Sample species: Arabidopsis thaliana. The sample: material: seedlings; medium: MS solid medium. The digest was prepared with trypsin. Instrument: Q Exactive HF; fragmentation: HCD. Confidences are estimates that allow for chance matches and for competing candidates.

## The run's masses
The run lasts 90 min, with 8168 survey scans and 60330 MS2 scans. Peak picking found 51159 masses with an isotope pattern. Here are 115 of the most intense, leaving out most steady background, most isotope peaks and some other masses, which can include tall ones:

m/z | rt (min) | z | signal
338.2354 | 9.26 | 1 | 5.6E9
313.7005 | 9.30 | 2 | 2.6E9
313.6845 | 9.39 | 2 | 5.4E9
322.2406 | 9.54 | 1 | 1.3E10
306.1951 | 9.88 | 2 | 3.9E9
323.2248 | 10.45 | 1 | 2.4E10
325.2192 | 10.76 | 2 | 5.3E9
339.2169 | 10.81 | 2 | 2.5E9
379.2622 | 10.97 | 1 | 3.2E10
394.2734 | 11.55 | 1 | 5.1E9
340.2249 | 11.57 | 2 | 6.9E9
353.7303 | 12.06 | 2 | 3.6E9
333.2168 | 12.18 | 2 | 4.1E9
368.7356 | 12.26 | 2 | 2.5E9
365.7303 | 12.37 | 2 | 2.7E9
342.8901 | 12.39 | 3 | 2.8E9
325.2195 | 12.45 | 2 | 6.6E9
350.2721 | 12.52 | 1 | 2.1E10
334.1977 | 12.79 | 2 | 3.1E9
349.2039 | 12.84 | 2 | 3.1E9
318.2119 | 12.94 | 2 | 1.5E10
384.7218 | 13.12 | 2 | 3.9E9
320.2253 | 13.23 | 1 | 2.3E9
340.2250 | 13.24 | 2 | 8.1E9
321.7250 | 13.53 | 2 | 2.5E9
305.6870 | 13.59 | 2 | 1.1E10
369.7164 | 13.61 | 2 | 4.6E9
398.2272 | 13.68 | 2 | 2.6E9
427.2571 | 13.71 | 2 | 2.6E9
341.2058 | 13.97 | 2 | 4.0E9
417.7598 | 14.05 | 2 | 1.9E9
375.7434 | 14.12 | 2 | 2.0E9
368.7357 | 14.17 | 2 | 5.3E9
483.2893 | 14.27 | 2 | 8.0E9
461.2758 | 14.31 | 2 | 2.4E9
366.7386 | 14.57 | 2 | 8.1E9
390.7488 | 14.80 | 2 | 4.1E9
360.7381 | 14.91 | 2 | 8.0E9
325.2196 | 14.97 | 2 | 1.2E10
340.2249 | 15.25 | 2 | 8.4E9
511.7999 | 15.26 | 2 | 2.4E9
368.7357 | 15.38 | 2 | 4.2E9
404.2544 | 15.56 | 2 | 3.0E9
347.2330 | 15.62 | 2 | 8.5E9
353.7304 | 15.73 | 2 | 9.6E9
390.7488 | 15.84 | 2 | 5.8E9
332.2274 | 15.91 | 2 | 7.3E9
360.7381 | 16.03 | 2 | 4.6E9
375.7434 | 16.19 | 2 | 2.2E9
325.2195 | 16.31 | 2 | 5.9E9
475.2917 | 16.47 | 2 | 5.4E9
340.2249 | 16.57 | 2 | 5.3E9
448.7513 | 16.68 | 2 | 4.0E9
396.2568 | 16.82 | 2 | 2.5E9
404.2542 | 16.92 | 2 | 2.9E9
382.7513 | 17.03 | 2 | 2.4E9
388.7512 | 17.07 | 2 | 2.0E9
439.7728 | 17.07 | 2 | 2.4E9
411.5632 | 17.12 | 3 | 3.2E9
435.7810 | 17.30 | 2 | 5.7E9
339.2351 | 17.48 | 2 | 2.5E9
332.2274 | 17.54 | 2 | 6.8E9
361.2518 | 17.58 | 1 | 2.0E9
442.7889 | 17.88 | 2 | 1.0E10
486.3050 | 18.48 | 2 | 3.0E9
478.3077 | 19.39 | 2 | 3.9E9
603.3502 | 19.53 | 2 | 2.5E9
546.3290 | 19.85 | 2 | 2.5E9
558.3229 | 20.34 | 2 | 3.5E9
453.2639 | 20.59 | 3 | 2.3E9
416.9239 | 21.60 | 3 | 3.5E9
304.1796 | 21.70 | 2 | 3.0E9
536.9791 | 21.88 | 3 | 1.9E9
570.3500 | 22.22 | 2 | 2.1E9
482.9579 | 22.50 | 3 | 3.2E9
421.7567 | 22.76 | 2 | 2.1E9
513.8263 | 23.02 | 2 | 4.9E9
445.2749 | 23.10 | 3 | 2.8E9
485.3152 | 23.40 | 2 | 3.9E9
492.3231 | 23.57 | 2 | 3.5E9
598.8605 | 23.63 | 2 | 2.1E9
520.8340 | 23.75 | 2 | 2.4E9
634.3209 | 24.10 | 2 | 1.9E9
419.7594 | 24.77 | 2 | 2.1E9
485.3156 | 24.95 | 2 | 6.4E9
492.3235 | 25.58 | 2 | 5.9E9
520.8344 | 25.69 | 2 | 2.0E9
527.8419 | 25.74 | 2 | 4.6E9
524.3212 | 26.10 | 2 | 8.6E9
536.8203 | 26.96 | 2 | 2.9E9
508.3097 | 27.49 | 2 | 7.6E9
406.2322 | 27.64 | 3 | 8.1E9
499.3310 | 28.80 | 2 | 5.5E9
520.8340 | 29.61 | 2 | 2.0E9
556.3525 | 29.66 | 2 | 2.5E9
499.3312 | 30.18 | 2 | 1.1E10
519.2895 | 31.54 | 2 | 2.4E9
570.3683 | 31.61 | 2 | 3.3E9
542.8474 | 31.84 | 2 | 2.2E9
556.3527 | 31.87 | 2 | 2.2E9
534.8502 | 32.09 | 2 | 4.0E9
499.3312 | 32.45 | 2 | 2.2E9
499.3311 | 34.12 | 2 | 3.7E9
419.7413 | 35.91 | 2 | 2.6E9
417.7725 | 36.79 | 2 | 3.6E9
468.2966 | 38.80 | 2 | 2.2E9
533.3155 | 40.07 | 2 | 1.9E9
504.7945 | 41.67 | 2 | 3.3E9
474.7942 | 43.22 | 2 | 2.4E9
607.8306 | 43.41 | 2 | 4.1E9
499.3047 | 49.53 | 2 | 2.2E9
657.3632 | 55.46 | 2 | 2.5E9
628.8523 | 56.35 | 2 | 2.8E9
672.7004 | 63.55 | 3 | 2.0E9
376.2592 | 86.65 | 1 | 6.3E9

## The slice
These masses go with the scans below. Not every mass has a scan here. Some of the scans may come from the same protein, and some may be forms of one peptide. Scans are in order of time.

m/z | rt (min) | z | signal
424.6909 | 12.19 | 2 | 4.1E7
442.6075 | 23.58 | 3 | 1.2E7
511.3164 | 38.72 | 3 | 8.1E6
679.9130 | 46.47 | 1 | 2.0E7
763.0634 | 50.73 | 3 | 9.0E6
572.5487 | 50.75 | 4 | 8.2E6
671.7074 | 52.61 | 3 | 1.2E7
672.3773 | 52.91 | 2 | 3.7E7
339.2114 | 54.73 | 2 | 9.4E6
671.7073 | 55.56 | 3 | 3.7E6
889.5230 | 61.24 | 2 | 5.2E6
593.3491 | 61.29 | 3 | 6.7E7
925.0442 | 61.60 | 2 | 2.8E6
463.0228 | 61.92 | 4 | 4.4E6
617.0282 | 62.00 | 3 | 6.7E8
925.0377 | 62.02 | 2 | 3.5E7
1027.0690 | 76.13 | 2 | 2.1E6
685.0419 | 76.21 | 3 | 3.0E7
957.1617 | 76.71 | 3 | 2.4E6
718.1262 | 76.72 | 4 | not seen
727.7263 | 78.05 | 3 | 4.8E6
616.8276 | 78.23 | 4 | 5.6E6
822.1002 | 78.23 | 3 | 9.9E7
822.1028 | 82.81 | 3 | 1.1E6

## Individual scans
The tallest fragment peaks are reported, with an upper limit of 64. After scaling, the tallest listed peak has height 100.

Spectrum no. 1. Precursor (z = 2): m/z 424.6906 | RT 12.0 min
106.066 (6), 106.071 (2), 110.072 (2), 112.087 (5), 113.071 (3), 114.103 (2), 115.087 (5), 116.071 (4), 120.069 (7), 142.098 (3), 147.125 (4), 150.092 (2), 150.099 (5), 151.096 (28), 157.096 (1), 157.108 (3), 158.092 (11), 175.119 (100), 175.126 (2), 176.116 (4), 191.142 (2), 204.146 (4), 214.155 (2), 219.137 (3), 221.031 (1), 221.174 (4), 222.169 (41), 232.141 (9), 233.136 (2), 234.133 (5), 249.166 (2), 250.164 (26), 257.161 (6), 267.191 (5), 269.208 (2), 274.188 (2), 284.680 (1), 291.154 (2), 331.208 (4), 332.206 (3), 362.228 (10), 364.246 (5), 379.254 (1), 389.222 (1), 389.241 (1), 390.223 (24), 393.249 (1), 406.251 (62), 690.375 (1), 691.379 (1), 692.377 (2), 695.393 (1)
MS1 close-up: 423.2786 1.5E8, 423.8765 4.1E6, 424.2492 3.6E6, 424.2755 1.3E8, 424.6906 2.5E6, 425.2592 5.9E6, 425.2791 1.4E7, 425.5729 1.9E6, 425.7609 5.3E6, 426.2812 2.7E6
Ranking: not identified

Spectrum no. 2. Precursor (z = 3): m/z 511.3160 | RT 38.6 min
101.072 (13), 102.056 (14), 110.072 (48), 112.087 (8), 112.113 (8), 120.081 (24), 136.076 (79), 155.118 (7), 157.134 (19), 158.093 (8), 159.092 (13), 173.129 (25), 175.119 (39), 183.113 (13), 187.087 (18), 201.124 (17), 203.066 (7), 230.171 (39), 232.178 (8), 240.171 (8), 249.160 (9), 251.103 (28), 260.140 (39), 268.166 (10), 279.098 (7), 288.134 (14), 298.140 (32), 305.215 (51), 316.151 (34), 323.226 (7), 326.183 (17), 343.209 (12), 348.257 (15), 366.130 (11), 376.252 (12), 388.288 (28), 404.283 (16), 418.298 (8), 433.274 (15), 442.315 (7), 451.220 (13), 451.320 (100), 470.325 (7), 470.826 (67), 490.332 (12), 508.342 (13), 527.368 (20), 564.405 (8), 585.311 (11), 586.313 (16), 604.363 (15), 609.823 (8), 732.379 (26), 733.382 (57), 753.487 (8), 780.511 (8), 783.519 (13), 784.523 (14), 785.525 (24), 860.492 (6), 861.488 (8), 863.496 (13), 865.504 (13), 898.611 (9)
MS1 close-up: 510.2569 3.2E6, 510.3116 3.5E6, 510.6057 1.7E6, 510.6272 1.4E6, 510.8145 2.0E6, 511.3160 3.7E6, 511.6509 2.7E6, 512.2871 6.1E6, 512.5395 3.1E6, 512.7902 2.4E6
Ranking:
  LSDYIGK[+304.2071]K[+304.2071] | near certain, 99%
Source protein: 2-Cys peroxiredoxin BAS1, chloroplastic (BAS1, Q96291)
What each peak is:
mz,ion
136.076,immonium Y
173.129,a2
183.113,b2-H2O
201.124,b2
298.140,b3-H2O
305.215,whole tag
316.151,b3
366.130,int SDY
442.315,y2++
451.320,y1
470.826,y3++
527.368,y4++

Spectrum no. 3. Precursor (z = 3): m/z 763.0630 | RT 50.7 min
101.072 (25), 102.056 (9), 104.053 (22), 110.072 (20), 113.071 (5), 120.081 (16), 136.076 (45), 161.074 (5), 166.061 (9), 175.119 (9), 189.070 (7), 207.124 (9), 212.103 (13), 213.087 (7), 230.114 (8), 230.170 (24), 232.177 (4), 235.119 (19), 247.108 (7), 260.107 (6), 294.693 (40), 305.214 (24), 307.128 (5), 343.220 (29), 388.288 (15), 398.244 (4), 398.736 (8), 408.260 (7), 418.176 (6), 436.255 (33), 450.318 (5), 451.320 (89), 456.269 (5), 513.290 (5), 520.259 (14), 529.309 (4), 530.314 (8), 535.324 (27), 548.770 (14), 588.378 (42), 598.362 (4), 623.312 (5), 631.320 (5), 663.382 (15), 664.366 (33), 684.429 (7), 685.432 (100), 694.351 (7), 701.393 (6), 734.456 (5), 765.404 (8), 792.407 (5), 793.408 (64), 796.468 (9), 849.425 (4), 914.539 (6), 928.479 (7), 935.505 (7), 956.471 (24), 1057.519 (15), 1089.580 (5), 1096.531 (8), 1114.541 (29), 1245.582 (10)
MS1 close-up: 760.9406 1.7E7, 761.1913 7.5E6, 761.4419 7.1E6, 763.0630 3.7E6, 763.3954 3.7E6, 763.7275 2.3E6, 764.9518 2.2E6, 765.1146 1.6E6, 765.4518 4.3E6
Ranking:
  [+304.2071]-MVEEYTGMQTQPHK[+304.2071] | near certain, 99%
Source protein: 2-isopropylmalate synthase 1, chloroplastic (IPMS1, Q9LPR4) (or a close relative)
What each peak is:
mz,ion
101.072,immonium Q
102.056,immonium E
104.053,immonium M
110.072,immonium H
136.076,immonium Y
161.074,int GM-CO
189.070,int GM
207.124,int PH-CO
212.103,int QT-H2O
230.114,int QT
235.119,int PH
260.107,int MQ
294.693,y2++
305.214,whole tag
343.220,y3++
398.736,y4-NH3++
408.260,a1
418.176,int TGMQ
436.255,b1
451.320,y1
513.290,y6-NH3++
535.324,b2
588.378,y2
664.366,b3
685.432,y3
793.408,b4
796.468,y4-NH3
914.539,y5
928.479,a5
956.471,b5
1057.519,b6
1096.531,b7-H2O
1114.541,b7
1245.582,b8

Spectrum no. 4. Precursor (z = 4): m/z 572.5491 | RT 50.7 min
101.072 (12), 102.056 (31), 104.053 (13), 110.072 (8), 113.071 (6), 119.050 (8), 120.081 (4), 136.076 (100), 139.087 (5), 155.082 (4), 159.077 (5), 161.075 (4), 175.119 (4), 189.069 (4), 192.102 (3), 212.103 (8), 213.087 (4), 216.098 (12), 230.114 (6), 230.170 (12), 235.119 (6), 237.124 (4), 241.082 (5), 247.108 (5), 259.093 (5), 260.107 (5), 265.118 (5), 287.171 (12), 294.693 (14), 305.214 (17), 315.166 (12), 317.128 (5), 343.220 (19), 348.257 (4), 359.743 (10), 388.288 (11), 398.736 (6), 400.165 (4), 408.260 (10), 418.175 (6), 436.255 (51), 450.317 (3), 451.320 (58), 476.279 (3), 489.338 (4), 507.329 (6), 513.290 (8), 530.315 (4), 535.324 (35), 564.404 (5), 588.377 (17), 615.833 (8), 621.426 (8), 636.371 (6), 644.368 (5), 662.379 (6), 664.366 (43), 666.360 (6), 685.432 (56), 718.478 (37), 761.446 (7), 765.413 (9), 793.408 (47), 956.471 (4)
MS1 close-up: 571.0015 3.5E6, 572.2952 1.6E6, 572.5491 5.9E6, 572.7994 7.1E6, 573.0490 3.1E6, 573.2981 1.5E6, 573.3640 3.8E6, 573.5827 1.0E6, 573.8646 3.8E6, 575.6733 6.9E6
The same neutral mass as scan 3, at another charge and at about the same time. The peaks in common include scan 3's b3, b4, b5, y1, y2, y2++, y3 and y3++.
Ranking:
  [+304.2071]-MVEEYTGMQTQPHK[+304.2071] | near certain, 99%
Source protein: 2-isopropylmalate synthase 1, chloroplastic (IPMS1, Q9LPR4) (or a close relative)
What each peak is:
mz,ion
101.072,immonium Q
102.056,immonium E
104.053,immonium M
110.072,immonium H
136.076,immonium Y
159.077,int TG
161.075,int GM-CO
189.069,int GM
212.103,int QT-H2O
230.114,int QT
235.119,int PH
237.124,int YT-CO
241.082,int EE-H2O
247.108,int YT-H2O
259.093,int EE
260.107,int MQ
265.118,int YT
294.693,y2++
305.214,whole tag
317.128,int GMQ
343.220,y3++
398.736,y4-NH3++
408.260,a1
418.175,int TGMQ
436.255,b1
451.320,y1
507.329,a2
513.290,y6-NH3++
535.324,b2
588.377,y2
615.833,y8++
636.371,a3
664.366,b3
666.360,y9++
685.432,y3
765.413,a4
793.408,b4
956.471,b5

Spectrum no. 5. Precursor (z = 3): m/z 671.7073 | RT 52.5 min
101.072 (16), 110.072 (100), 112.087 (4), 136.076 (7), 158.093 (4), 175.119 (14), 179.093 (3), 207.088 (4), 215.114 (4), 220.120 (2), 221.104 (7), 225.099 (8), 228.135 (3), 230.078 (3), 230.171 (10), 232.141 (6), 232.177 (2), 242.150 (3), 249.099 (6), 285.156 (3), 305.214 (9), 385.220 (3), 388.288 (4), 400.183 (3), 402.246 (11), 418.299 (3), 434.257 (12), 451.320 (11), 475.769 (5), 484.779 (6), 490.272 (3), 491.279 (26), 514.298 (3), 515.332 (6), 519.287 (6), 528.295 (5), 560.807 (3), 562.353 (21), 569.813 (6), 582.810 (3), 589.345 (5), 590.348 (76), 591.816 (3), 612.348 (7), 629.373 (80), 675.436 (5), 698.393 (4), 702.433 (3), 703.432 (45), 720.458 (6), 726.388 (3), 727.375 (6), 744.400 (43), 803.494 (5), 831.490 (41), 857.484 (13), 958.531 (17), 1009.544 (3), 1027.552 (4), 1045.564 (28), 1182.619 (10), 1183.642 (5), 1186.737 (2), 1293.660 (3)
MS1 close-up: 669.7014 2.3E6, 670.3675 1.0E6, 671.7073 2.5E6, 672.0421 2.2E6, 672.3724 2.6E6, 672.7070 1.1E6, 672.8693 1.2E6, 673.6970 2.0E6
Ranking:
  [+304.2071]-EGVIQHSTIN[+0.9840]NLGIGR | near certain, 99%
Source protein: 2-Cys peroxiredoxin BAS1, chloroplastic (BAS1, Q96291) (or a close relative)
What each peak is:
mz,ion
101.072,immonium Q
110.072,immonium H
112.087,immonium R-NH3
158.093,y1-NH3
175.119,y1
207.088,int HS-H2O
215.114,y2-NH3
225.099,int HS
228.135,int NL
230.078,int N[+0.9840]N
232.141,y2
242.150,int IQ
285.156,int NLG
305.214,whole tag
385.220,y4-NH3
400.183,int N[+0.9840]NLG
402.246,y4
434.257,b1
475.769,b6-H2O++
484.779,b6++
491.279,b2
515.332,y5
519.287,b7-H2O++
528.295,b7++
562.353,a3
569.813,b8-H2O++
582.810,y11-H2O++
590.348,b3
591.816,y11++
612.348,y6-NH3
629.373,y6
675.436,a4
703.432,b4
727.375,y7-NH3
744.400,y7
803.494,a5
831.490,b5
857.484,y8
958.531,y9
1027.552,y10-H2O
1045.564,y10
1182.619,y11
1293.660,y12-NH3

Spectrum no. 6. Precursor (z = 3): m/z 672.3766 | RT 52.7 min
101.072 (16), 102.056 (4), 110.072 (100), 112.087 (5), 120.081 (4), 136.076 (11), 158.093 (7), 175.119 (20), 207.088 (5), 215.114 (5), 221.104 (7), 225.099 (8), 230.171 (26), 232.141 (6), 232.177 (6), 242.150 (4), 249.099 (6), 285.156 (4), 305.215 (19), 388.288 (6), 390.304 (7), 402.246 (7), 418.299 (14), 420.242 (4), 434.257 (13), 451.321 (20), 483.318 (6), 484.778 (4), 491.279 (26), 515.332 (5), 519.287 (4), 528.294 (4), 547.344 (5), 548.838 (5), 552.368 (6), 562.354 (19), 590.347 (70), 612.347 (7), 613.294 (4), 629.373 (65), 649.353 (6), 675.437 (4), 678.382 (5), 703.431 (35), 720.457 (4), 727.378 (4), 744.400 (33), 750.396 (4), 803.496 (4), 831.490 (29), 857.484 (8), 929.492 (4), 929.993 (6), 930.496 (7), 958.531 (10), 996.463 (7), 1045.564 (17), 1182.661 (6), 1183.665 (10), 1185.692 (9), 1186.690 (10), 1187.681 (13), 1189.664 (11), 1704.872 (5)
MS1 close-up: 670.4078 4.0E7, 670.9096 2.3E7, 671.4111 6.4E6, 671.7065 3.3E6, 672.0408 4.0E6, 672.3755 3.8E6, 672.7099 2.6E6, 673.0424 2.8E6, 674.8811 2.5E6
Ranking:
  [+304.2071]-EGVIQHSTIN[+0.9840]NLGIGR with an M+2 precursor | very likely, 90%
Source protein: 2-Cys peroxiredoxin BAS1, chloroplastic (BAS1, Q96291) (or a close relative)
What each peak is:
mz,ion
101.072,immonium Q
102.056,immonium E
110.072,immonium H
112.087,immonium R-NH3
158.093,y1-NH3
175.119,y1
207.088,int HS-H2O
215.114,y2-NH3
225.099,int HS
232.141,y2
242.150,int IQ
285.156,int NLG
305.215,whole tag
402.246,y4
434.257,b1
484.778,b6++
491.279,b2
515.332,y5
519.287,b7-H2O++
528.294,b7++
562.354,a3
590.347,b3
612.347,y6-NH3
629.373,y6
675.437,a4
703.431,b4
727.378,y7-NH3
744.400,y7
803.496,a5
831.490,b5
857.484,y8
958.531,y9
1045.564,y10

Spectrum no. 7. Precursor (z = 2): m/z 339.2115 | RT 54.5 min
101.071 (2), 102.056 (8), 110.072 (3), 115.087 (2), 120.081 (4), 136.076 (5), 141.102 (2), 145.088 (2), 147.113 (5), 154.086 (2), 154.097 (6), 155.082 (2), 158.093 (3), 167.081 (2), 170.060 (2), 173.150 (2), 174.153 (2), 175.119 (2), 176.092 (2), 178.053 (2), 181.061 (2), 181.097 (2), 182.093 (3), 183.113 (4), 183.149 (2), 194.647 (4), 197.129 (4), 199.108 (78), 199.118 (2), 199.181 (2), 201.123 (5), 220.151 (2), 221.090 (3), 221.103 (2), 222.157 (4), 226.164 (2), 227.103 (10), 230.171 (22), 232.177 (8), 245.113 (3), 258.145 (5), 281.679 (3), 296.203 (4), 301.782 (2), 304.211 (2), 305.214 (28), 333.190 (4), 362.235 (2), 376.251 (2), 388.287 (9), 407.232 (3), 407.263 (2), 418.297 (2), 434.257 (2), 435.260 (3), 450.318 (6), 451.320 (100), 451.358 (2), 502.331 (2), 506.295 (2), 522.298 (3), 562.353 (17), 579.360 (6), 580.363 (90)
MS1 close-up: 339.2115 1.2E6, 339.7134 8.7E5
Ranking: no reliable match

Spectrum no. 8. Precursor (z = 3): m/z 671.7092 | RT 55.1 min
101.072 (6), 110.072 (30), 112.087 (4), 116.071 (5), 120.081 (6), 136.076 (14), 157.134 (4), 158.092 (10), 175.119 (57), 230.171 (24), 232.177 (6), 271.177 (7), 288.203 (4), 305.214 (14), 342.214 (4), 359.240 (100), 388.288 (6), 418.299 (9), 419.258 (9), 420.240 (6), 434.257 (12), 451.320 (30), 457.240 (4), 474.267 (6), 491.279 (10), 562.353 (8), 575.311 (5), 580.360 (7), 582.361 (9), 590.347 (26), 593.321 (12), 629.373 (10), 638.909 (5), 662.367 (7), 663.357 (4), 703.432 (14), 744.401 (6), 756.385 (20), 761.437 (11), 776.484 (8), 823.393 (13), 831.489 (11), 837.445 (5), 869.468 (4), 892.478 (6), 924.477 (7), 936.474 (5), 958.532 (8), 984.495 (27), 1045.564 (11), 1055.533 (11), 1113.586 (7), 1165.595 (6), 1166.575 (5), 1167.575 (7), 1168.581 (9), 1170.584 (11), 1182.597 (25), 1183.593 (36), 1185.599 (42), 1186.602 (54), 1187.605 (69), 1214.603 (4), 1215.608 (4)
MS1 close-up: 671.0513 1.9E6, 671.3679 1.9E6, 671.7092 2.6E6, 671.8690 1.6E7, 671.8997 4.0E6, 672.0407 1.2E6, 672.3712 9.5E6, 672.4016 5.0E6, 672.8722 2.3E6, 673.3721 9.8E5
Same precursor as scan 5, but 3 min later. Shared peaks include scan 5's b3, b4, b5, y1, y6, y7, y9 and y10.
Ranking:
  [+304.2071]-EGVIQHSTIN[+0.9840]NLGIGR | very likely, 90%
Source protein: 2-Cys peroxiredoxin BAS1, chloroplastic (BAS1, Q96291) (or a close relative)
What each peak is:
mz,ion
101.072,immonium Q
110.072,immonium H
112.087,immonium R-NH3
158.092,y1-NH3
175.119,y1
305.214,whole tag
434.257,b1
491.279,b2
562.353,a3
590.347,b3
629.373,y6
703.432,b4
744.401,y7
831.489,b5
958.532,y9
1045.564,y10
1165.595,y11-NH3

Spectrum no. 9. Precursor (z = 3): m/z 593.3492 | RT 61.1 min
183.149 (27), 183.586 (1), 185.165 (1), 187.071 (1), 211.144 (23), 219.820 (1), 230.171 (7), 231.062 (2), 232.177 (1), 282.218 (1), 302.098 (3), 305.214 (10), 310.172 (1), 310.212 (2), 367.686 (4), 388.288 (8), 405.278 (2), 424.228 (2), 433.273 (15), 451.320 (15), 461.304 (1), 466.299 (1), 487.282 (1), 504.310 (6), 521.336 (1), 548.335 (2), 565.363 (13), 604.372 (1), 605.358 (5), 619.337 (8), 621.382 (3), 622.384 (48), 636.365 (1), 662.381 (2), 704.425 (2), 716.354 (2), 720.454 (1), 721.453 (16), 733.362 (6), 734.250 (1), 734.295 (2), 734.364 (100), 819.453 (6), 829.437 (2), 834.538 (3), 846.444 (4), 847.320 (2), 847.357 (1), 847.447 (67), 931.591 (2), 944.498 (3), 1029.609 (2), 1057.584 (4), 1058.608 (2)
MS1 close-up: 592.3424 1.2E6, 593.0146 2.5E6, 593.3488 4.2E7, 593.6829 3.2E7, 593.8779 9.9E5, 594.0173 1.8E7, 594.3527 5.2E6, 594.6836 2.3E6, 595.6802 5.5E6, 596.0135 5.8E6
Ranking:
  [+304.2071]-QADDLPLVGNK[+304.2071] | near certain, 99%
Source protein: 2-Cys peroxiredoxin BAS1, chloroplastic (BAS1, Q96291) (or a close relative)
What each peak is:
mz,ion
183.149,int LP-CO
187.071,int AD
211.144,int LP
231.062,int DD
302.098,int ADD
305.214,whole tag
310.212,int PLV
405.278,a1
433.273,b1
451.320,y1
466.299,y6++
487.282,b2-NH3
504.310,b2
548.335,y2-NH3
565.363,y2
604.372,y3-H2O
605.358,y3-NH3
619.337,b3
622.384,y3
704.425,y4-NH3
716.354,b4-H2O
721.453,y4
734.364,b4
819.453,a5
829.437,b5-H2O
834.538,y5
847.447,b5
931.591,y6
944.498,b6
1057.584,b7

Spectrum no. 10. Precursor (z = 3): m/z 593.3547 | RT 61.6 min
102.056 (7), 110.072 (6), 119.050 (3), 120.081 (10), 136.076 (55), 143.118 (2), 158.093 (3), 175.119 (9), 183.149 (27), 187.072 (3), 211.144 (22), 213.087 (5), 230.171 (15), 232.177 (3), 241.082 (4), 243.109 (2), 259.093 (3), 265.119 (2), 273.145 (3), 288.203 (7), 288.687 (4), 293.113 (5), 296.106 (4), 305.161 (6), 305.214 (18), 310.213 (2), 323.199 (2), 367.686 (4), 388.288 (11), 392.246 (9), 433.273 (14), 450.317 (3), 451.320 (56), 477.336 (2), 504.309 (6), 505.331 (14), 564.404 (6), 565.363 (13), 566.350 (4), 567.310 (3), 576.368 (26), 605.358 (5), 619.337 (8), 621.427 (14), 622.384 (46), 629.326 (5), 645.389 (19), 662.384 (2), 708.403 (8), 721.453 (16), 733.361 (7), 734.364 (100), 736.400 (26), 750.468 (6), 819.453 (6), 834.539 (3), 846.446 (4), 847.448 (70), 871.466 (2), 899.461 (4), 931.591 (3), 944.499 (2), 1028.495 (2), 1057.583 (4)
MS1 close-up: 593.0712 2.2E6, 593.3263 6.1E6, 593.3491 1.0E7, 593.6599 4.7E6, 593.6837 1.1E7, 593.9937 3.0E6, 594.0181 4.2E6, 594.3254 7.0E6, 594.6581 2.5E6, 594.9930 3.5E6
Same precursor as scan 9. The peaks in common include scan 9's b6, b7, y1, y2, y3, y4, y5 and y6.
Ranking:
  [+304.2071]-QADDLPLVGNK[+304.2071] | very likely, 90%
Source protein: 2-Cys peroxiredoxin BAS1, chloroplastic (BAS1, Q96291) (or a close relative)
What each peak is:
mz,ion
183.149,int LP-CO
187.072,int AD
211.144,int LP
305.214,whole tag
310.213,int PLV
433.273,b1
451.320,y1
504.309,b2
565.363,y2
605.358,y3-NH3
619.337,b3
622.384,y3
721.453,y4
734.364,b4
819.453,a5
834.539,y5
847.448,b5
931.591,y6
944.499,b6
1057.583,b7

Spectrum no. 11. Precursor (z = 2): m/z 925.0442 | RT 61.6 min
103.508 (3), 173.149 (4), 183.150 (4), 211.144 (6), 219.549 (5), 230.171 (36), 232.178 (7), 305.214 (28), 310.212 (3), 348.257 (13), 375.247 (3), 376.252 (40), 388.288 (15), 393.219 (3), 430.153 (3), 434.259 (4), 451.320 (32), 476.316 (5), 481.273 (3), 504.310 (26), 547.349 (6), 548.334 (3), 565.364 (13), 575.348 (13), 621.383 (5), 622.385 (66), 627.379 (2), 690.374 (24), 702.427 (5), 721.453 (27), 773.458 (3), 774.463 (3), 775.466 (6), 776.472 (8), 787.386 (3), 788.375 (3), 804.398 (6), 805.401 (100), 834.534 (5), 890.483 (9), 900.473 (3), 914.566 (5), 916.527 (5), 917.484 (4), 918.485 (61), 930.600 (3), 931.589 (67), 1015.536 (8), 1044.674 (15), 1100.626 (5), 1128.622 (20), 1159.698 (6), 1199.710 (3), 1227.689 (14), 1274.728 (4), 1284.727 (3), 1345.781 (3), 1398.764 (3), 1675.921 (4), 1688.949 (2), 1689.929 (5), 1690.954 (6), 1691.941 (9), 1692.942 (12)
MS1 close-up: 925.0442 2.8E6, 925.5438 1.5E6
Against scan 10, the neutral mass is about 71.03 Da heavier. Recurring here: that scan's y1, y2, y3, y4, y5 and y6. Moved by the same mass: that scan's b1 to 504.310 (b2 here), b2 to 575.348 (b3 here), b3 to 690.374 (b4 here), b4 to 805.401 (b5 here), b5 to 918.485 (b6 here).
Ranking:
  [+304.2071]-AQADDLPLVGNK[+304.2071] | very likely, 90%
Source protein: 2-Cys peroxiredoxin BAS1, chloroplastic (BAS1, Q96291) (or a close relative)
What each peak is:
mz,ion
183.150,int LP-CO
211.144,int LP
305.214,whole tag
310.212,int PLV
348.257,a1
376.252,b1
451.320,y1
476.316,a2
504.310,b2
547.349,a3
548.334,y2-NH3
565.364,y2
575.348,b3
622.385,y3
690.374,b4
721.453,y4
787.386,b5-H2O
788.375,b5-NH3
805.401,b5
834.534,y5
900.473,b6-H2O
914.566,y6-NH3
916.527,precursor-NH3++
918.485,b6
931.589,y6
1015.536,b7
1044.674,y7
1100.626,a8
1128.622,b8
1159.698,y8
1227.689,b9
1274.728,y9
1398.764,b11

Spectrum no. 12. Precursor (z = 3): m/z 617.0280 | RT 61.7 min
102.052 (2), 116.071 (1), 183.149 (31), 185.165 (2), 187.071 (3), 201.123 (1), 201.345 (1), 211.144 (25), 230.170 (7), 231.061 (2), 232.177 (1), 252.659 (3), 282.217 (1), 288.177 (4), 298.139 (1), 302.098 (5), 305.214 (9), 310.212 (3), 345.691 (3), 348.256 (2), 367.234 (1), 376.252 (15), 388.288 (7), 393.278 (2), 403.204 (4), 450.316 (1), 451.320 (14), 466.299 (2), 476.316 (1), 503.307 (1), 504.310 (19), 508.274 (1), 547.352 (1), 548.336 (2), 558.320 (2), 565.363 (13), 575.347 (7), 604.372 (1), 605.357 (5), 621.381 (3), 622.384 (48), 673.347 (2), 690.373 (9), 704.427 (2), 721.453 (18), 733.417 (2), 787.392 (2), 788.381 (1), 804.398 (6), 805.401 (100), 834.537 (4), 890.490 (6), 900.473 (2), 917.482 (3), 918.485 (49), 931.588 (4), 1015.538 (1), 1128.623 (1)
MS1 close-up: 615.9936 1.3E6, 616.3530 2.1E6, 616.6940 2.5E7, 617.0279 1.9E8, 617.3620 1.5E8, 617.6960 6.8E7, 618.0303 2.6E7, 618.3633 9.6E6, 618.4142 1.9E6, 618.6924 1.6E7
The same neutral mass as scan 11, at another charge and at about the same time. Recurring here: that scan's b7, b8, y1, y2, y3, y4, y5 and y6.
Ranking:
  [+304.2071]-AQADDLPLVGNK[+304.2071] | near certain, 99%
Source protein: 2-Cys peroxiredoxin BAS1, chloroplastic (BAS1, Q96291) (or a close relative)
What each peak is:
mz,ion
183.149,int LP-CO
187.071,int AD
211.144,int LP
231.061,int DD
302.098,int ADD
305.214,whole tag
310.212,int PLV
348.256,a1
367.234,int PLVG
376.252,b1
451.320,y1
466.299,y6++
476.316,a2
504.310,b2
547.352,a3
548.336,y2-NH3
558.320,b3-NH3
565.363,y2
575.347,b3
604.372,y3-H2O
605.357,y3-NH3
622.384,y3
673.347,b4-NH3
690.373,b4
704.427,y4-NH3
721.453,y4
787.392,b5-H2O
788.381,b5-NH3
805.401,b5
834.537,y5
890.490,a6
900.473,b6-H2O
918.485,b6
931.588,y6
1015.538,b7
1128.623,b8

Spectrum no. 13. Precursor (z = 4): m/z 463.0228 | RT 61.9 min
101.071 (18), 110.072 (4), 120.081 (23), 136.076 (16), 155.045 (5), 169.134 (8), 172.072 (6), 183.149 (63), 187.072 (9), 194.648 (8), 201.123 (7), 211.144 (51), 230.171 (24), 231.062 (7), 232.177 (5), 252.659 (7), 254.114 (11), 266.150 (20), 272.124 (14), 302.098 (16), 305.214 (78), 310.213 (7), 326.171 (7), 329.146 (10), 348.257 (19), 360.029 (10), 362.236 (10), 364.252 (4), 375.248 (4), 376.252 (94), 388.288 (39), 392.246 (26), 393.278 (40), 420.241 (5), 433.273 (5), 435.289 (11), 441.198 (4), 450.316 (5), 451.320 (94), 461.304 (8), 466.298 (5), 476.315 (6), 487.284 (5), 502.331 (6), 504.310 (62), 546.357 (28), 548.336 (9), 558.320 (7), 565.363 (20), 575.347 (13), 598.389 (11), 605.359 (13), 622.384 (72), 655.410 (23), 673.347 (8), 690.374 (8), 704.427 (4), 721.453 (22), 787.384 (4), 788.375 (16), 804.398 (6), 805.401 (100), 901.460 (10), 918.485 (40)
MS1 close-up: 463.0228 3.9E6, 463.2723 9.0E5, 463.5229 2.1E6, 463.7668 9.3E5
Same neutral mass as scan 12, in a different charge state and at about the same time. Recurring here: that scan's b4, b5, b6, y1, y2, y3, y4 and y6++.
Ranking:
  [+304.2071]-AQADDLPLVGNK[+304.2071] | near certain, 99%
Source protein: 2-Cys peroxiredoxin BAS1, chloroplastic (BAS1, Q96291) (or a close relative)
What each peak is:
mz,ion
101.071,immonium Q
172.072,int GN
183.149,int LP-CO
187.072,int AD
211.144,int LP
231.062,int DD
302.098,int ADD
305.214,whole tag
310.213,int PLV
326.171,int DLP
348.257,a1
376.252,b1
441.198,int DDLP
451.320,y1
466.298,y6++
476.315,a2
487.284,b2-NH3
504.310,b2
548.336,y2-NH3
558.320,b3-NH3
565.363,y2
575.347,b3
605.359,y3-NH3
622.384,y3
673.347,b4-NH3
690.374,b4
704.427,y4-NH3
721.453,y4
787.384,b5-H2O
788.375,b5-NH3
805.401,b5
901.460,b6-NH3
918.485,b6

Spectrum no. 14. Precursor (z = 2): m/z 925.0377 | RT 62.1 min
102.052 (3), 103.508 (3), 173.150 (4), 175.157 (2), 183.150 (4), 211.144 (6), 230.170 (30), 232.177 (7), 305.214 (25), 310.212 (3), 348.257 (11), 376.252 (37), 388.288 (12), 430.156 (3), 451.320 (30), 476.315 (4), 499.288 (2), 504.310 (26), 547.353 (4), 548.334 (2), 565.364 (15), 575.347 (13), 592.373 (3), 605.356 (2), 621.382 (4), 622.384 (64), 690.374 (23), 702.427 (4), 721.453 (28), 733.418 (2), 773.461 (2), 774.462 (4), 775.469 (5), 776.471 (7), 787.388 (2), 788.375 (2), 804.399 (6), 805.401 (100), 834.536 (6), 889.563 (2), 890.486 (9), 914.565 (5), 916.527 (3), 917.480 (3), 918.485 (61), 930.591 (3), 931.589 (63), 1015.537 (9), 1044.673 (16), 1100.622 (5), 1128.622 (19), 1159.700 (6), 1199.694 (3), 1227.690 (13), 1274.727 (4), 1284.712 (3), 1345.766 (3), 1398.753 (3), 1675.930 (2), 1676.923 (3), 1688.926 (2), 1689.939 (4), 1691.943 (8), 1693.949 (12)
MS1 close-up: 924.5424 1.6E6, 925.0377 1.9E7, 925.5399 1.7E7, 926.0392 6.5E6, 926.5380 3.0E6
The same neutral mass as scan 13, at another charge and at about the same time. Recurring here: that scan's b3, b4, b5, b6, y1, y2, y3 and y4.
Ranking:
  [+304.2071]-AQADDLPLVGNK[+304.2071] | near certain, 99%
Source protein: 2-Cys peroxiredoxin BAS1, chloroplastic (BAS1, Q96291) (or a close relative)
What each peak is:
mz,ion
183.150,int LP-CO
211.144,int LP
305.214,whole tag
310.212,int PLV
348.257,a1
376.252,b1
430.156,int QADD
451.320,y1
476.315,a2
504.310,b2
547.353,a3
548.334,y2-NH3
565.364,y2
575.347,b3
605.356,y3-NH3
622.384,y3
690.374,b4
721.453,y4
787.388,b5-H2O
788.375,b5-NH3
805.401,b5
834.536,y5
890.486,a6
914.565,y6-NH3
916.527,precursor-NH3++
918.485,b6
931.589,y6
1015.537,b7
1044.673,y7
1100.622,a8
1128.622,b8
1159.700,y8
1199.694,a9
1227.690,b9
1274.727,y9
1284.712,b10
1345.766,y10
1398.753,b11

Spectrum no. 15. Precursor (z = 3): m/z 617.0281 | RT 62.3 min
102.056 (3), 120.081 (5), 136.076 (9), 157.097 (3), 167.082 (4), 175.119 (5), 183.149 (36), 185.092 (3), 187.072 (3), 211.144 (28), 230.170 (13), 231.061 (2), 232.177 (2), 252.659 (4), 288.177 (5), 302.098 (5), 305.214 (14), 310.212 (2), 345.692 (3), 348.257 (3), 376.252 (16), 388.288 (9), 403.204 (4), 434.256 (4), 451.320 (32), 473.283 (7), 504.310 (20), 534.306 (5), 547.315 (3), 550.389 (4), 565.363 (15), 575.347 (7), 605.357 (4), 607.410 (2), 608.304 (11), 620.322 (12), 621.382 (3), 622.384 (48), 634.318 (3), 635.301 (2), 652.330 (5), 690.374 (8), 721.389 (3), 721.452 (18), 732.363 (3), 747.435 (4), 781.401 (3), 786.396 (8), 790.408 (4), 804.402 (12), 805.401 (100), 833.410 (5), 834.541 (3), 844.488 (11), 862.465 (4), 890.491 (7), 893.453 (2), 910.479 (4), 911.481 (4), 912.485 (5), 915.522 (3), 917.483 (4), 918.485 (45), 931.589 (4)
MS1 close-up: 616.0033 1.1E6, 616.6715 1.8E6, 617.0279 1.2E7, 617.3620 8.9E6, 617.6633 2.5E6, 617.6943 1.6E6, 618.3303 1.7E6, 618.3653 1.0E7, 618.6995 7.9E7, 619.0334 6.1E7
The same precursor as scan 12. Shared peaks include that scan's b5, b6, y1, y2, y3, y4, y5 and y6.
Ranking:
  [+304.2071]-AQADDLPLVGNK[+304.2071] | near certain, 99%
Source protein: 2-Cys peroxiredoxin BAS1, chloroplastic (BAS1, Q96291) (or a close relative)
What each peak is:
mz,ion
157.097,int VG
183.149,int LP-CO
187.072,int AD
211.144,int LP
231.061,int DD
302.098,int ADD
305.214,whole tag
310.212,int PLV
348.257,a1
376.252,b1
451.320,y1
504.310,b2
565.363,y2
575.347,b3
605.357,y3-NH3
622.384,y3
690.374,b4
721.452,y4
805.401,b5
834.541,y5
890.491,a6
918.485,b6
931.589,y6

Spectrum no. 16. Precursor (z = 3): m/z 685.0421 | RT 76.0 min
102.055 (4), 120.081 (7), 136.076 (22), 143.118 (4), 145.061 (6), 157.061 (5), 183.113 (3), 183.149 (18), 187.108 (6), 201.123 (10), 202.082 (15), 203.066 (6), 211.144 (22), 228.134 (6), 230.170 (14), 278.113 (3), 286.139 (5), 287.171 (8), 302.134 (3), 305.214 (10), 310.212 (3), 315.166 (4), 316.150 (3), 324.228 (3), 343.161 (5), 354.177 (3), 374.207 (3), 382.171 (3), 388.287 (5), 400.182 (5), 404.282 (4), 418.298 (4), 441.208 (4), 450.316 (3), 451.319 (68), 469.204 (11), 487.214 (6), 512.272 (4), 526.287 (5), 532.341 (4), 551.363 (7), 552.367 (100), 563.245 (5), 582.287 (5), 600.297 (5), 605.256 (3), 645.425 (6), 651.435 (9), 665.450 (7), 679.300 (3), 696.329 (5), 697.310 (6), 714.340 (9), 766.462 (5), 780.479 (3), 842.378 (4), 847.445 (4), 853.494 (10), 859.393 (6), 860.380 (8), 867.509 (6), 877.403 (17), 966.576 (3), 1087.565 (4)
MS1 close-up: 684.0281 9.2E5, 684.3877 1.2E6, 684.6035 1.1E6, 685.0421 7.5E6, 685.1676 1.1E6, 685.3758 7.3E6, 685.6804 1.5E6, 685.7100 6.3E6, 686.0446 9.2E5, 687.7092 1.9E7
Ranking:
  SGGLGDLNYPLISDVTK[+304.2071] | near certain, 99%
Source protein: 2-Cys peroxiredoxin BAS1, chloroplastic (BAS1, Q96291)
What each peak is:
mz,ion
136.076,immonium Y
145.061,b2
183.113,int IS-H2O
183.149,int PL-CO
201.123,int IS
202.082,b3
203.066,int SD
211.144,int PL
228.134,int LN
278.113,int NY
286.139,int LGD
287.171,a4
302.134,int SDV
305.214,whole tag
315.166,b4
316.150,int ISD
324.228,int PLI
343.161,int DLN
354.177,b5-H2O
374.207,int YPL
400.182,int GDLN
451.319,y1
469.204,b6-H2O
487.214,b6
526.287,int PLISD
552.367,y2
582.287,b7-H2O
600.297,b7
651.435,y3
696.329,b8-H2O
697.310,b8-NH3
714.340,b8
766.462,y4
853.494,y5
859.393,b9-H2O
860.380,b9-NH3
877.403,b9
966.576,y6

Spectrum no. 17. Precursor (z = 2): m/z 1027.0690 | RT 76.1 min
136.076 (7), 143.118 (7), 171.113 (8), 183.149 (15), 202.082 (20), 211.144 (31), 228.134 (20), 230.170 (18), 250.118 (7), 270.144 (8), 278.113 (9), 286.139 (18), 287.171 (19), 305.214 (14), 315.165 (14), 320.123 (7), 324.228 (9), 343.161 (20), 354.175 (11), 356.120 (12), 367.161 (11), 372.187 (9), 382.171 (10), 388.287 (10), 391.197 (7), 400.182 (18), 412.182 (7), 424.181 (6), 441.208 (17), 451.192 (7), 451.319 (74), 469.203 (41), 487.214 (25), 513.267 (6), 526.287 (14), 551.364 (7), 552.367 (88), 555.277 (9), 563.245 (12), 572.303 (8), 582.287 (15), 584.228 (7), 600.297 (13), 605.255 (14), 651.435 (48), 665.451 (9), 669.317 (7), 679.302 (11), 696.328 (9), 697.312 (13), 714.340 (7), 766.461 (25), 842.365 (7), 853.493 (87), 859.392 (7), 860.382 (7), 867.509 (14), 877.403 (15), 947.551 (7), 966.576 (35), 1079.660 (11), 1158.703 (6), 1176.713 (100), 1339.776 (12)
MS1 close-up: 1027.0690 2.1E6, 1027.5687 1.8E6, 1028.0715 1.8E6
The same neutral mass as scan 16, in a different charge state and at about the same time. The peaks in common include scan 16's b8, b9, y1, y2, y3, y4, y5 and y6.
Ranking:
  SGGLGDLNYPLISDVTK[+304.2071] | very likely, 90%
Source protein: 2-Cys peroxiredoxin BAS1, chloroplastic (BAS1, Q96291)
What each peak is:
mz,ion
136.076,immonium Y
143.118,int GL-CO
171.113,int GL
183.149,int PL-CO
202.082,b3
211.144,int PL
228.134,int LN
250.118,int NY-CO
278.113,int NY
286.139,int LGD
287.171,a4
305.214,whole tag
315.165,b4
324.228,int PLI
343.161,int DLN
354.175,b5-H2O
372.187,b5
391.197,int LNY
400.182,int GDLN
451.319,y1
469.203,b6-H2O
487.214,b6
526.287,int PLISD
552.367,y2
572.303,a7
582.287,b7-H2O
600.297,b7
651.435,y3
696.328,b8-H2O
697.312,b8-NH3
714.340,b8
766.461,y4
853.493,y5
859.392,b9-H2O
860.382,b9-NH3
877.403,b9
966.576,y6
1079.660,y7
1158.703,y8-H2O
1176.713,y8
1339.776,y9

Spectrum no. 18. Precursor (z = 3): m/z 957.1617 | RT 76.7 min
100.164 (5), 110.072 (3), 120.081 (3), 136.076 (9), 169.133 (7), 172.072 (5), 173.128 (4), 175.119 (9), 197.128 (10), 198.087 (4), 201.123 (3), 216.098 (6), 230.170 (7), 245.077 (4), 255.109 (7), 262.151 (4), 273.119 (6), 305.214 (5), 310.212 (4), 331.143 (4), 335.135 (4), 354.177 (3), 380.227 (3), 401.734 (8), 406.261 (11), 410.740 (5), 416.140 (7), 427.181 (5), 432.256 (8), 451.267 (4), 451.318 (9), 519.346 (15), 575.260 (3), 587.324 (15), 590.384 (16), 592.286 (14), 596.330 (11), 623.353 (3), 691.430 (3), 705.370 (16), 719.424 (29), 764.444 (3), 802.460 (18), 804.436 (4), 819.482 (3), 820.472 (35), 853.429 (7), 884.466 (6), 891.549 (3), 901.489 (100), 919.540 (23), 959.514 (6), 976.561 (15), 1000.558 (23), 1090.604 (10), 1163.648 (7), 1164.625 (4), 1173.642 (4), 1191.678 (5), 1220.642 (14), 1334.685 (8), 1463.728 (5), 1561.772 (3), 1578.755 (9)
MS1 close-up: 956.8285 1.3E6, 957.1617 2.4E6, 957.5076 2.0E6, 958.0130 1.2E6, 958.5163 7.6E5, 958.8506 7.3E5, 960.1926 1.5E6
Ranking:
  [+304.2071]-TIAETVGNTVDENGYVPVIC[+57.0215]GLSR with an M+1 precursor | near certain, 99%
Source protein: 2-isopropylmalate synthase 1, chloroplastic (IPMS1, Q9LPR4) (or a close relative)
What each peak is:
mz,ion
136.076,immonium Y
169.133,int VP-CO
172.072,int GN
173.128,int TV-CO
175.119,y1
197.128,int VP
198.087,int NT-H2O
201.123,int TV
216.098,int NT
245.077,int DE
255.109,int GNT-H2O
262.151,y2
273.119,int GNT
305.214,whole tag
310.212,int PVI
331.143,int IC[+57.0215]G
335.135,int NGY
406.261,b1
416.140,int DENG
432.256,y4
519.346,b2
575.260,y5-NH3
590.384,b3
592.286,y5
691.430,a4
705.370,y6
719.424,b4
802.460,b5-H2O
804.436,y7
820.472,b5
884.466,y8-NH3
891.549,a6
901.489,y8
919.540,b6
976.561,b7
1000.558,y9
1090.604,b8
1173.642,b9-H2O
1220.642,y11
1334.685,y12
1463.728,y13
1578.755,y14

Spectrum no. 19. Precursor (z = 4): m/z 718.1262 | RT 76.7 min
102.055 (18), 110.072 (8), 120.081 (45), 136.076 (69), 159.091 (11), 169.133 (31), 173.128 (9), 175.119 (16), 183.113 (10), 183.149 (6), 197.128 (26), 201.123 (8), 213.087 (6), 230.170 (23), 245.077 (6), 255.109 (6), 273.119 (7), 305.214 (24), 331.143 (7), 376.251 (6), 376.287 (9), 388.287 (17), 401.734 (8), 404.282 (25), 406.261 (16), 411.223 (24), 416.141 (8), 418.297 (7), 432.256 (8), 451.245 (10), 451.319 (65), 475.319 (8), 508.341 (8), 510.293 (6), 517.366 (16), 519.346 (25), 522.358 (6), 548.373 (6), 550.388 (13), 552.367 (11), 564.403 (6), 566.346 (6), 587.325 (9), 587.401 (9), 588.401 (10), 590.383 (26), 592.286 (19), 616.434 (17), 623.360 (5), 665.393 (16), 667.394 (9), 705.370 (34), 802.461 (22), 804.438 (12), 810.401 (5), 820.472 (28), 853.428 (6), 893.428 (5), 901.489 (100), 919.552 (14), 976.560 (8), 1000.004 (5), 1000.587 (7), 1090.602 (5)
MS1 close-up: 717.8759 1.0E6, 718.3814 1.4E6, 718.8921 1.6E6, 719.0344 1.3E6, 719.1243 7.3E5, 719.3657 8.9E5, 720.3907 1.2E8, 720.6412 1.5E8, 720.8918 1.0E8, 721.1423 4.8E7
Ranking:
  [+304.2071]-TIAETVGNTVDENGYVPVIC[+57.0215]GLSR with an M+1 precursor | very likely, 95%
Source protein: 2-isopropylmalate synthase 1, chloroplastic (IPMS1, Q9LPR4) (or a close relative)
What each peak is:
mz,ion
102.055,immonium E
136.076,immonium Y
169.133,int VP-CO
173.128,int TV-CO
175.119,y1
183.113,int TV-H2O
197.128,int VP
201.123,int TV
245.077,int DE
255.109,int GNT-H2O
273.119,int GNT
305.214,whole tag
331.143,int IC[+57.0215]G
406.261,b1
416.141,int DENG
432.256,y4
451.245,y8++
519.346,b2
590.383,b3
592.286,y5
705.370,y6
802.461,b5-H2O
804.438,y7
820.472,b5
901.489,y8
976.560,b7
1090.602,b8

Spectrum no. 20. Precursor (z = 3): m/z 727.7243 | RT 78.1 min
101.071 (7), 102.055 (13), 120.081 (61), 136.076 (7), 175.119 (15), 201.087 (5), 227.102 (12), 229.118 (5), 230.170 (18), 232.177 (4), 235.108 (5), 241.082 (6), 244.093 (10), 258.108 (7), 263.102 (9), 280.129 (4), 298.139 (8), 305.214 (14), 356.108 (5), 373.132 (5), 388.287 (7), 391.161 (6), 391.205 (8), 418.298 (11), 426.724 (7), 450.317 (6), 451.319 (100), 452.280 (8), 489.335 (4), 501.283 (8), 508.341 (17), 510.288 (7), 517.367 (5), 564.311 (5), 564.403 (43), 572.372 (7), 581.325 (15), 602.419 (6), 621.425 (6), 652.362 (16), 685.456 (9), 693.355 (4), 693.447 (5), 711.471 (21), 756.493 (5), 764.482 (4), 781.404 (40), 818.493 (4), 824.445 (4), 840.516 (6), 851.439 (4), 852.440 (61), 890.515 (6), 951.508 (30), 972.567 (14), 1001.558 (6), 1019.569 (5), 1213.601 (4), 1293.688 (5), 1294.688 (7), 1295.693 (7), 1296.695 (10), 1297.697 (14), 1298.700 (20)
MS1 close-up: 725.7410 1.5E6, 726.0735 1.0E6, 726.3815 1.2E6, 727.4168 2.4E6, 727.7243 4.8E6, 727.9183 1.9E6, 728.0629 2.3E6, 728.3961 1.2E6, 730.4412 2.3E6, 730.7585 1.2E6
Ranking:
  [+304.2071]-FEAEAVFDQEFIK[+304.2071] | near certain, 99%
Source protein: 2-Cys peroxiredoxin BAS1, chloroplastic (BAS1, Q96291) (or a close relative)
What each peak is:
mz,ion
101.071,immonium Q
102.055,immonium E
120.081,immonium F
201.087,int EA
235.108,int FD-CO
244.093,int DQ
258.108,int QE
263.102,int FD
305.214,whole tag
373.132,int DQE
391.161,int FDQ
451.319,y1
452.280,b1
564.403,y2
581.325,b2
652.362,b3
711.471,y3
781.404,b4
824.445,a5
840.516,y4
852.440,b5
951.508,b6
1213.601,b8

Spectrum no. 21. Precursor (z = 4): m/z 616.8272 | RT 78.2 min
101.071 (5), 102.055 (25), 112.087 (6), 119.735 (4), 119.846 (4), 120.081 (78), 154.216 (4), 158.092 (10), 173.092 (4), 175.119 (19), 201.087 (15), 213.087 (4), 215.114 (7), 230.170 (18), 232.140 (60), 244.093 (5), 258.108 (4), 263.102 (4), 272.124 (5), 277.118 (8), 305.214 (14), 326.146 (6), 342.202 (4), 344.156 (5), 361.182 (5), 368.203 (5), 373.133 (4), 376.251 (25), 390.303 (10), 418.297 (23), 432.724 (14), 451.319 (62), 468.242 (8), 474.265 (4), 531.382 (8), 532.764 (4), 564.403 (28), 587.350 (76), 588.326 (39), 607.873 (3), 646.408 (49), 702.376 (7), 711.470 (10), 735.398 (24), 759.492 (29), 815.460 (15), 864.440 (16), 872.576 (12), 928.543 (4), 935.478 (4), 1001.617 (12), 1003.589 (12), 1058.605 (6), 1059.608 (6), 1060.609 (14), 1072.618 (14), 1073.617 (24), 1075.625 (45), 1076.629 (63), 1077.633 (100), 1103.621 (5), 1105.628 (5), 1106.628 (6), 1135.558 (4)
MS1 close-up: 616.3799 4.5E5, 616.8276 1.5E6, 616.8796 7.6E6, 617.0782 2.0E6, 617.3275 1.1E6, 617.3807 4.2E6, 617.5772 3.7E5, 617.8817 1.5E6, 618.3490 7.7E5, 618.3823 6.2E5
Against scan 20, the neutral mass is about 283.13 Da heavier. Recurring here: that scan's y1, y2 and y3. Moved by the same mass: that scan's b1 to 735.398 (b4 here), b2 to 864.440 (b5 here), b3 to 935.478 (b6 here), b5 to 1135.558 (b8 here).
Ranking:
  [+304.2071]-APDFEAEAVFDQEFIK[+304.2071] | near certain, 99%
Source protein: 2-Cys peroxiredoxin BAS1, chloroplastic (BAS1, Q96291) (or a close relative)
What each peak is:
mz,ion
101.071,immonium Q
102.055,immonium E
120.081,immonium F
272.124,int AEA
305.214,whole tag
373.133,int DQE
376.251,b1
451.319,y1
564.403,y2
588.326,b3
711.470,y3
735.398,b4
864.440,b5
935.478,b6
1135.558,b8
Looks chimeric with: [+304.2071]-IIDLIEGR [z=2] - y1 175.119, y2 232.140, y3 361.182, y4 474.265, b2 531.382, y5 587.350, b3 646.408, y6 702.376, b4 759.492, y7 815.460, b5 872.576, b6 1001.617

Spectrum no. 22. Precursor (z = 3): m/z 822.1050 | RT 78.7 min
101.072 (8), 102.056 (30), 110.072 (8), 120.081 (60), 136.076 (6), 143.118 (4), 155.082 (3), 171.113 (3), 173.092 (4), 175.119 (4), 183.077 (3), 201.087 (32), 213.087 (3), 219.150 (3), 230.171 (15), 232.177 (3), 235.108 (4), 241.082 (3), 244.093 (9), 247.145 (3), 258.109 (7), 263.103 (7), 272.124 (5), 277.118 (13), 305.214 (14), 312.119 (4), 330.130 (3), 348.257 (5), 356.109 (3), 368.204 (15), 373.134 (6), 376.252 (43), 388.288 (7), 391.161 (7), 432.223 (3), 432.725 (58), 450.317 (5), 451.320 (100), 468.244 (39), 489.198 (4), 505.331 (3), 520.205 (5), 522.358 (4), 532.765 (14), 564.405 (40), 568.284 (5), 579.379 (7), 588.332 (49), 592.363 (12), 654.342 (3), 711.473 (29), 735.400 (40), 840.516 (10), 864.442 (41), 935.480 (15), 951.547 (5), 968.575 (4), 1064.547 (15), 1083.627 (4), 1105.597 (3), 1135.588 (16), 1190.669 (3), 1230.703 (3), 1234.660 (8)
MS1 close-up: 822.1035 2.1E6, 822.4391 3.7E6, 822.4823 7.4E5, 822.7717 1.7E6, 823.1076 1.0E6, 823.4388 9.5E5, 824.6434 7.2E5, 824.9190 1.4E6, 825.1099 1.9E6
Same neutral mass as scan 21, at another charge. Recurring here: that scan's b1, b3, b4, b5, b6, y1, y2 and y3.
Ranking:
  [+304.2071]-APDFEAEAVFDQEFIK[+304.2071] | near certain, 99%
Source protein: 2-Cys peroxiredoxin BAS1, chloroplastic (BAS1, Q96291) (or a close relative)
What each peak is:
mz,ion
101.072,immonium Q
102.056,immonium E
120.081,immonium F
143.118,int AV-CO
171.113,int AV
173.092,int EA-CO
183.077,int EA-H2O
201.087,int EA
213.087,int PD
219.150,int VF-CO
235.108,int DF-CO
244.093,int DQ
247.145,int VF
258.109,int QE
263.103,int DF
272.124,int AEA
277.118,int FE
305.214,whole tag
312.119,int EAE-H2O
330.130,int EAE
348.257,a1
373.134,int DQE
376.252,b1
391.161,int FDQ
451.320,y1
489.198,int PDFE
520.205,int FDQE
564.405,y2
588.332,b3
711.473,y3
735.400,b4
840.516,y4
864.442,b5
935.480,b6
951.547,y5-NH3
968.575,y5

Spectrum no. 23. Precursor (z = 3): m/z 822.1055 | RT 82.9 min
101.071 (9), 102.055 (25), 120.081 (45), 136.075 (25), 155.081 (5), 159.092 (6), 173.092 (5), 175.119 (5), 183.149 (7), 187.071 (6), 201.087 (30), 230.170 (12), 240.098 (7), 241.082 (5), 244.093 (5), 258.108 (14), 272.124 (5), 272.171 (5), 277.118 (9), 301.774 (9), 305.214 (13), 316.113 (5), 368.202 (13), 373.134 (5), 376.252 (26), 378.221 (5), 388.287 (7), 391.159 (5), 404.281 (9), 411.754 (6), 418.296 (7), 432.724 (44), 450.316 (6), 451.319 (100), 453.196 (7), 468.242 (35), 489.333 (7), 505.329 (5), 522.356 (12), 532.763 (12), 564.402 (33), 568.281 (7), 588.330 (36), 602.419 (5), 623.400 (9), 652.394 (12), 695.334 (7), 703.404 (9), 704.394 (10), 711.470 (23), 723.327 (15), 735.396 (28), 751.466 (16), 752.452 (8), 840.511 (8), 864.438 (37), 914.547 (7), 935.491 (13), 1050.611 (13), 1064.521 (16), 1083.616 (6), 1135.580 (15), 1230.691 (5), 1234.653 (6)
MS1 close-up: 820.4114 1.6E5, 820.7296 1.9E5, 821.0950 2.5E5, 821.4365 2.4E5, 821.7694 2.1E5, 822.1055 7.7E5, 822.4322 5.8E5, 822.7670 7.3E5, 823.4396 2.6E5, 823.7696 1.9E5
The same precursor as scan 22, but 4 min later. Recurring here: that scan's b3, b4, b5, b6, y1, y2, y3 and y4.
Ranking:
  [+304.2071]-APDFEAEAVFDQEFIK[+304.2071] | near certain, 99%
Source protein: 2-Cys peroxiredoxin BAS1, chloroplastic (BAS1, Q96291) (or a close relative)
What each peak is:
mz,ion
101.071,immonium Q
102.055,immonium E
120.081,immonium F
173.092,int EA-CO
201.087,int EA
240.098,int QE-H2O
244.093,int DQ
258.108,int QE
272.124,int AEA
277.118,int FE
305.214,whole tag
373.134,int DQE
376.252,b1
391.159,int FDQ
411.754,y4-H2O++
451.319,y1
564.402,y2
588.330,b3
711.470,y3
735.396,b4
840.511,y4
864.438,b5
935.491,b6
1064.521,b7
1083.616,y6

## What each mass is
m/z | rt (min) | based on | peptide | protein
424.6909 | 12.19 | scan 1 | no label | -
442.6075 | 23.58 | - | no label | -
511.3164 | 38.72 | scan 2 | LSDYIGK[+304.2071]K[+304.2071] | BAS1
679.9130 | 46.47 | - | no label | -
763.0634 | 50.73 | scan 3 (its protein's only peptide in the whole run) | [+304.2071]-MVEEYTGMQTQPHK[+304.2071] | IPMS1 (or a close relative) (rests on one peptide)
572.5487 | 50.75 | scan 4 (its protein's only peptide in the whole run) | [+304.2071]-MVEEYTGMQTQPHK[+304.2071] | IPMS1 (or a close relative) (rests on one peptide)
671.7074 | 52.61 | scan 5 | [+304.2071]-EGVIQHSTIN[+0.9840]NLGIGR | BAS1 (or a close relative)
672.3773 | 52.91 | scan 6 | [+304.2071]-EGVIQHSTIN[+0.9840]NLGIGR with an M+2 precursor | BAS1 (or a close relative)
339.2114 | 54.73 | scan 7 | no label | -
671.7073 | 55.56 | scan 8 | [+304.2071]-EGVIQHSTIN[+0.9840]NLGIGR | BAS1 (or a close relative)
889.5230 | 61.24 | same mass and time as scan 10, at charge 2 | [+304.2071]-QADDLPLVGNK[+304.2071] | BAS1 (or a close relative)
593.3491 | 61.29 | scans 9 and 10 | [+304.2071]-QADDLPLVGNK[+304.2071] | BAS1 (or a close relative)
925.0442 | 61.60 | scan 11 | [+304.2071]-AQADDLPLVGNK[+304.2071] | BAS1 (or a close relative)
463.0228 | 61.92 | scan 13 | [+304.2071]-AQADDLPLVGNK[+304.2071] | BAS1 (or a close relative)
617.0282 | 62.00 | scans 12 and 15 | [+304.2071]-AQADDLPLVGNK[+304.2071] | BAS1 (or a close relative)
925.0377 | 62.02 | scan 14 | [+304.2071]-AQADDLPLVGNK[+304.2071] | BAS1 (or a close relative)
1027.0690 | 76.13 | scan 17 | SGGLGDLNYPLISDVTK[+304.2071] | BAS1
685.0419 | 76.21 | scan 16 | SGGLGDLNYPLISDVTK[+304.2071] | BAS1
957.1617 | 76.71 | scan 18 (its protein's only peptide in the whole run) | [+304.2071]-TIAETVGNTVDENGYVPVIC[+57.0215]GLSR with an M+1 precursor | IPMS1 (or a close relative) (rests on one peptide)
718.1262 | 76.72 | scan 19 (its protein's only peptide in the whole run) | [+304.2071]-TIAETVGNTVDENGYVPVIC[+57.0215]GLSR with an M+1 precursor | IPMS1 (or a close relative) (rests on one peptide)
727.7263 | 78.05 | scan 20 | [+304.2071]-FEAEAVFDQEFIK[+304.2071] | BAS1 (or a close relative)
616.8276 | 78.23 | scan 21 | [+304.2071]-APDFEAEAVFDQEFIK[+304.2071] | BAS1 (or a close relative)
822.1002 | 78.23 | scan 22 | [+304.2071]-APDFEAEAVFDQEFIK[+304.2071] | BAS1 (or a close relative)
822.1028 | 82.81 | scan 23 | [+304.2071]-APDFEAEAVFDQEFIK[+304.2071] | BAS1 (or a close relative)

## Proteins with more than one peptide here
- Scans 2, 5, 6, 8, 9, 10, 11, 12, 13, 14, 15, 16, 17, 20, 21, 22 and 23: 7 peptides of 2-Cys peroxiredoxin BAS1, chloroplastic (BAS1, Q96291). These scans cover residues 67-94, 97-104, 161-177 and 203-218 of its 266 residues. 5 of the peptides could also come from a close relative.
- Scans 3, 4, 18 and 19: 2 peptides of 2-isopropylmalate synthase 1, chloroplastic (IPMS1, Q9LPR4). These scans cover residues 144-167 and 367-380 of its 631 residues. Each could also come from a close relative.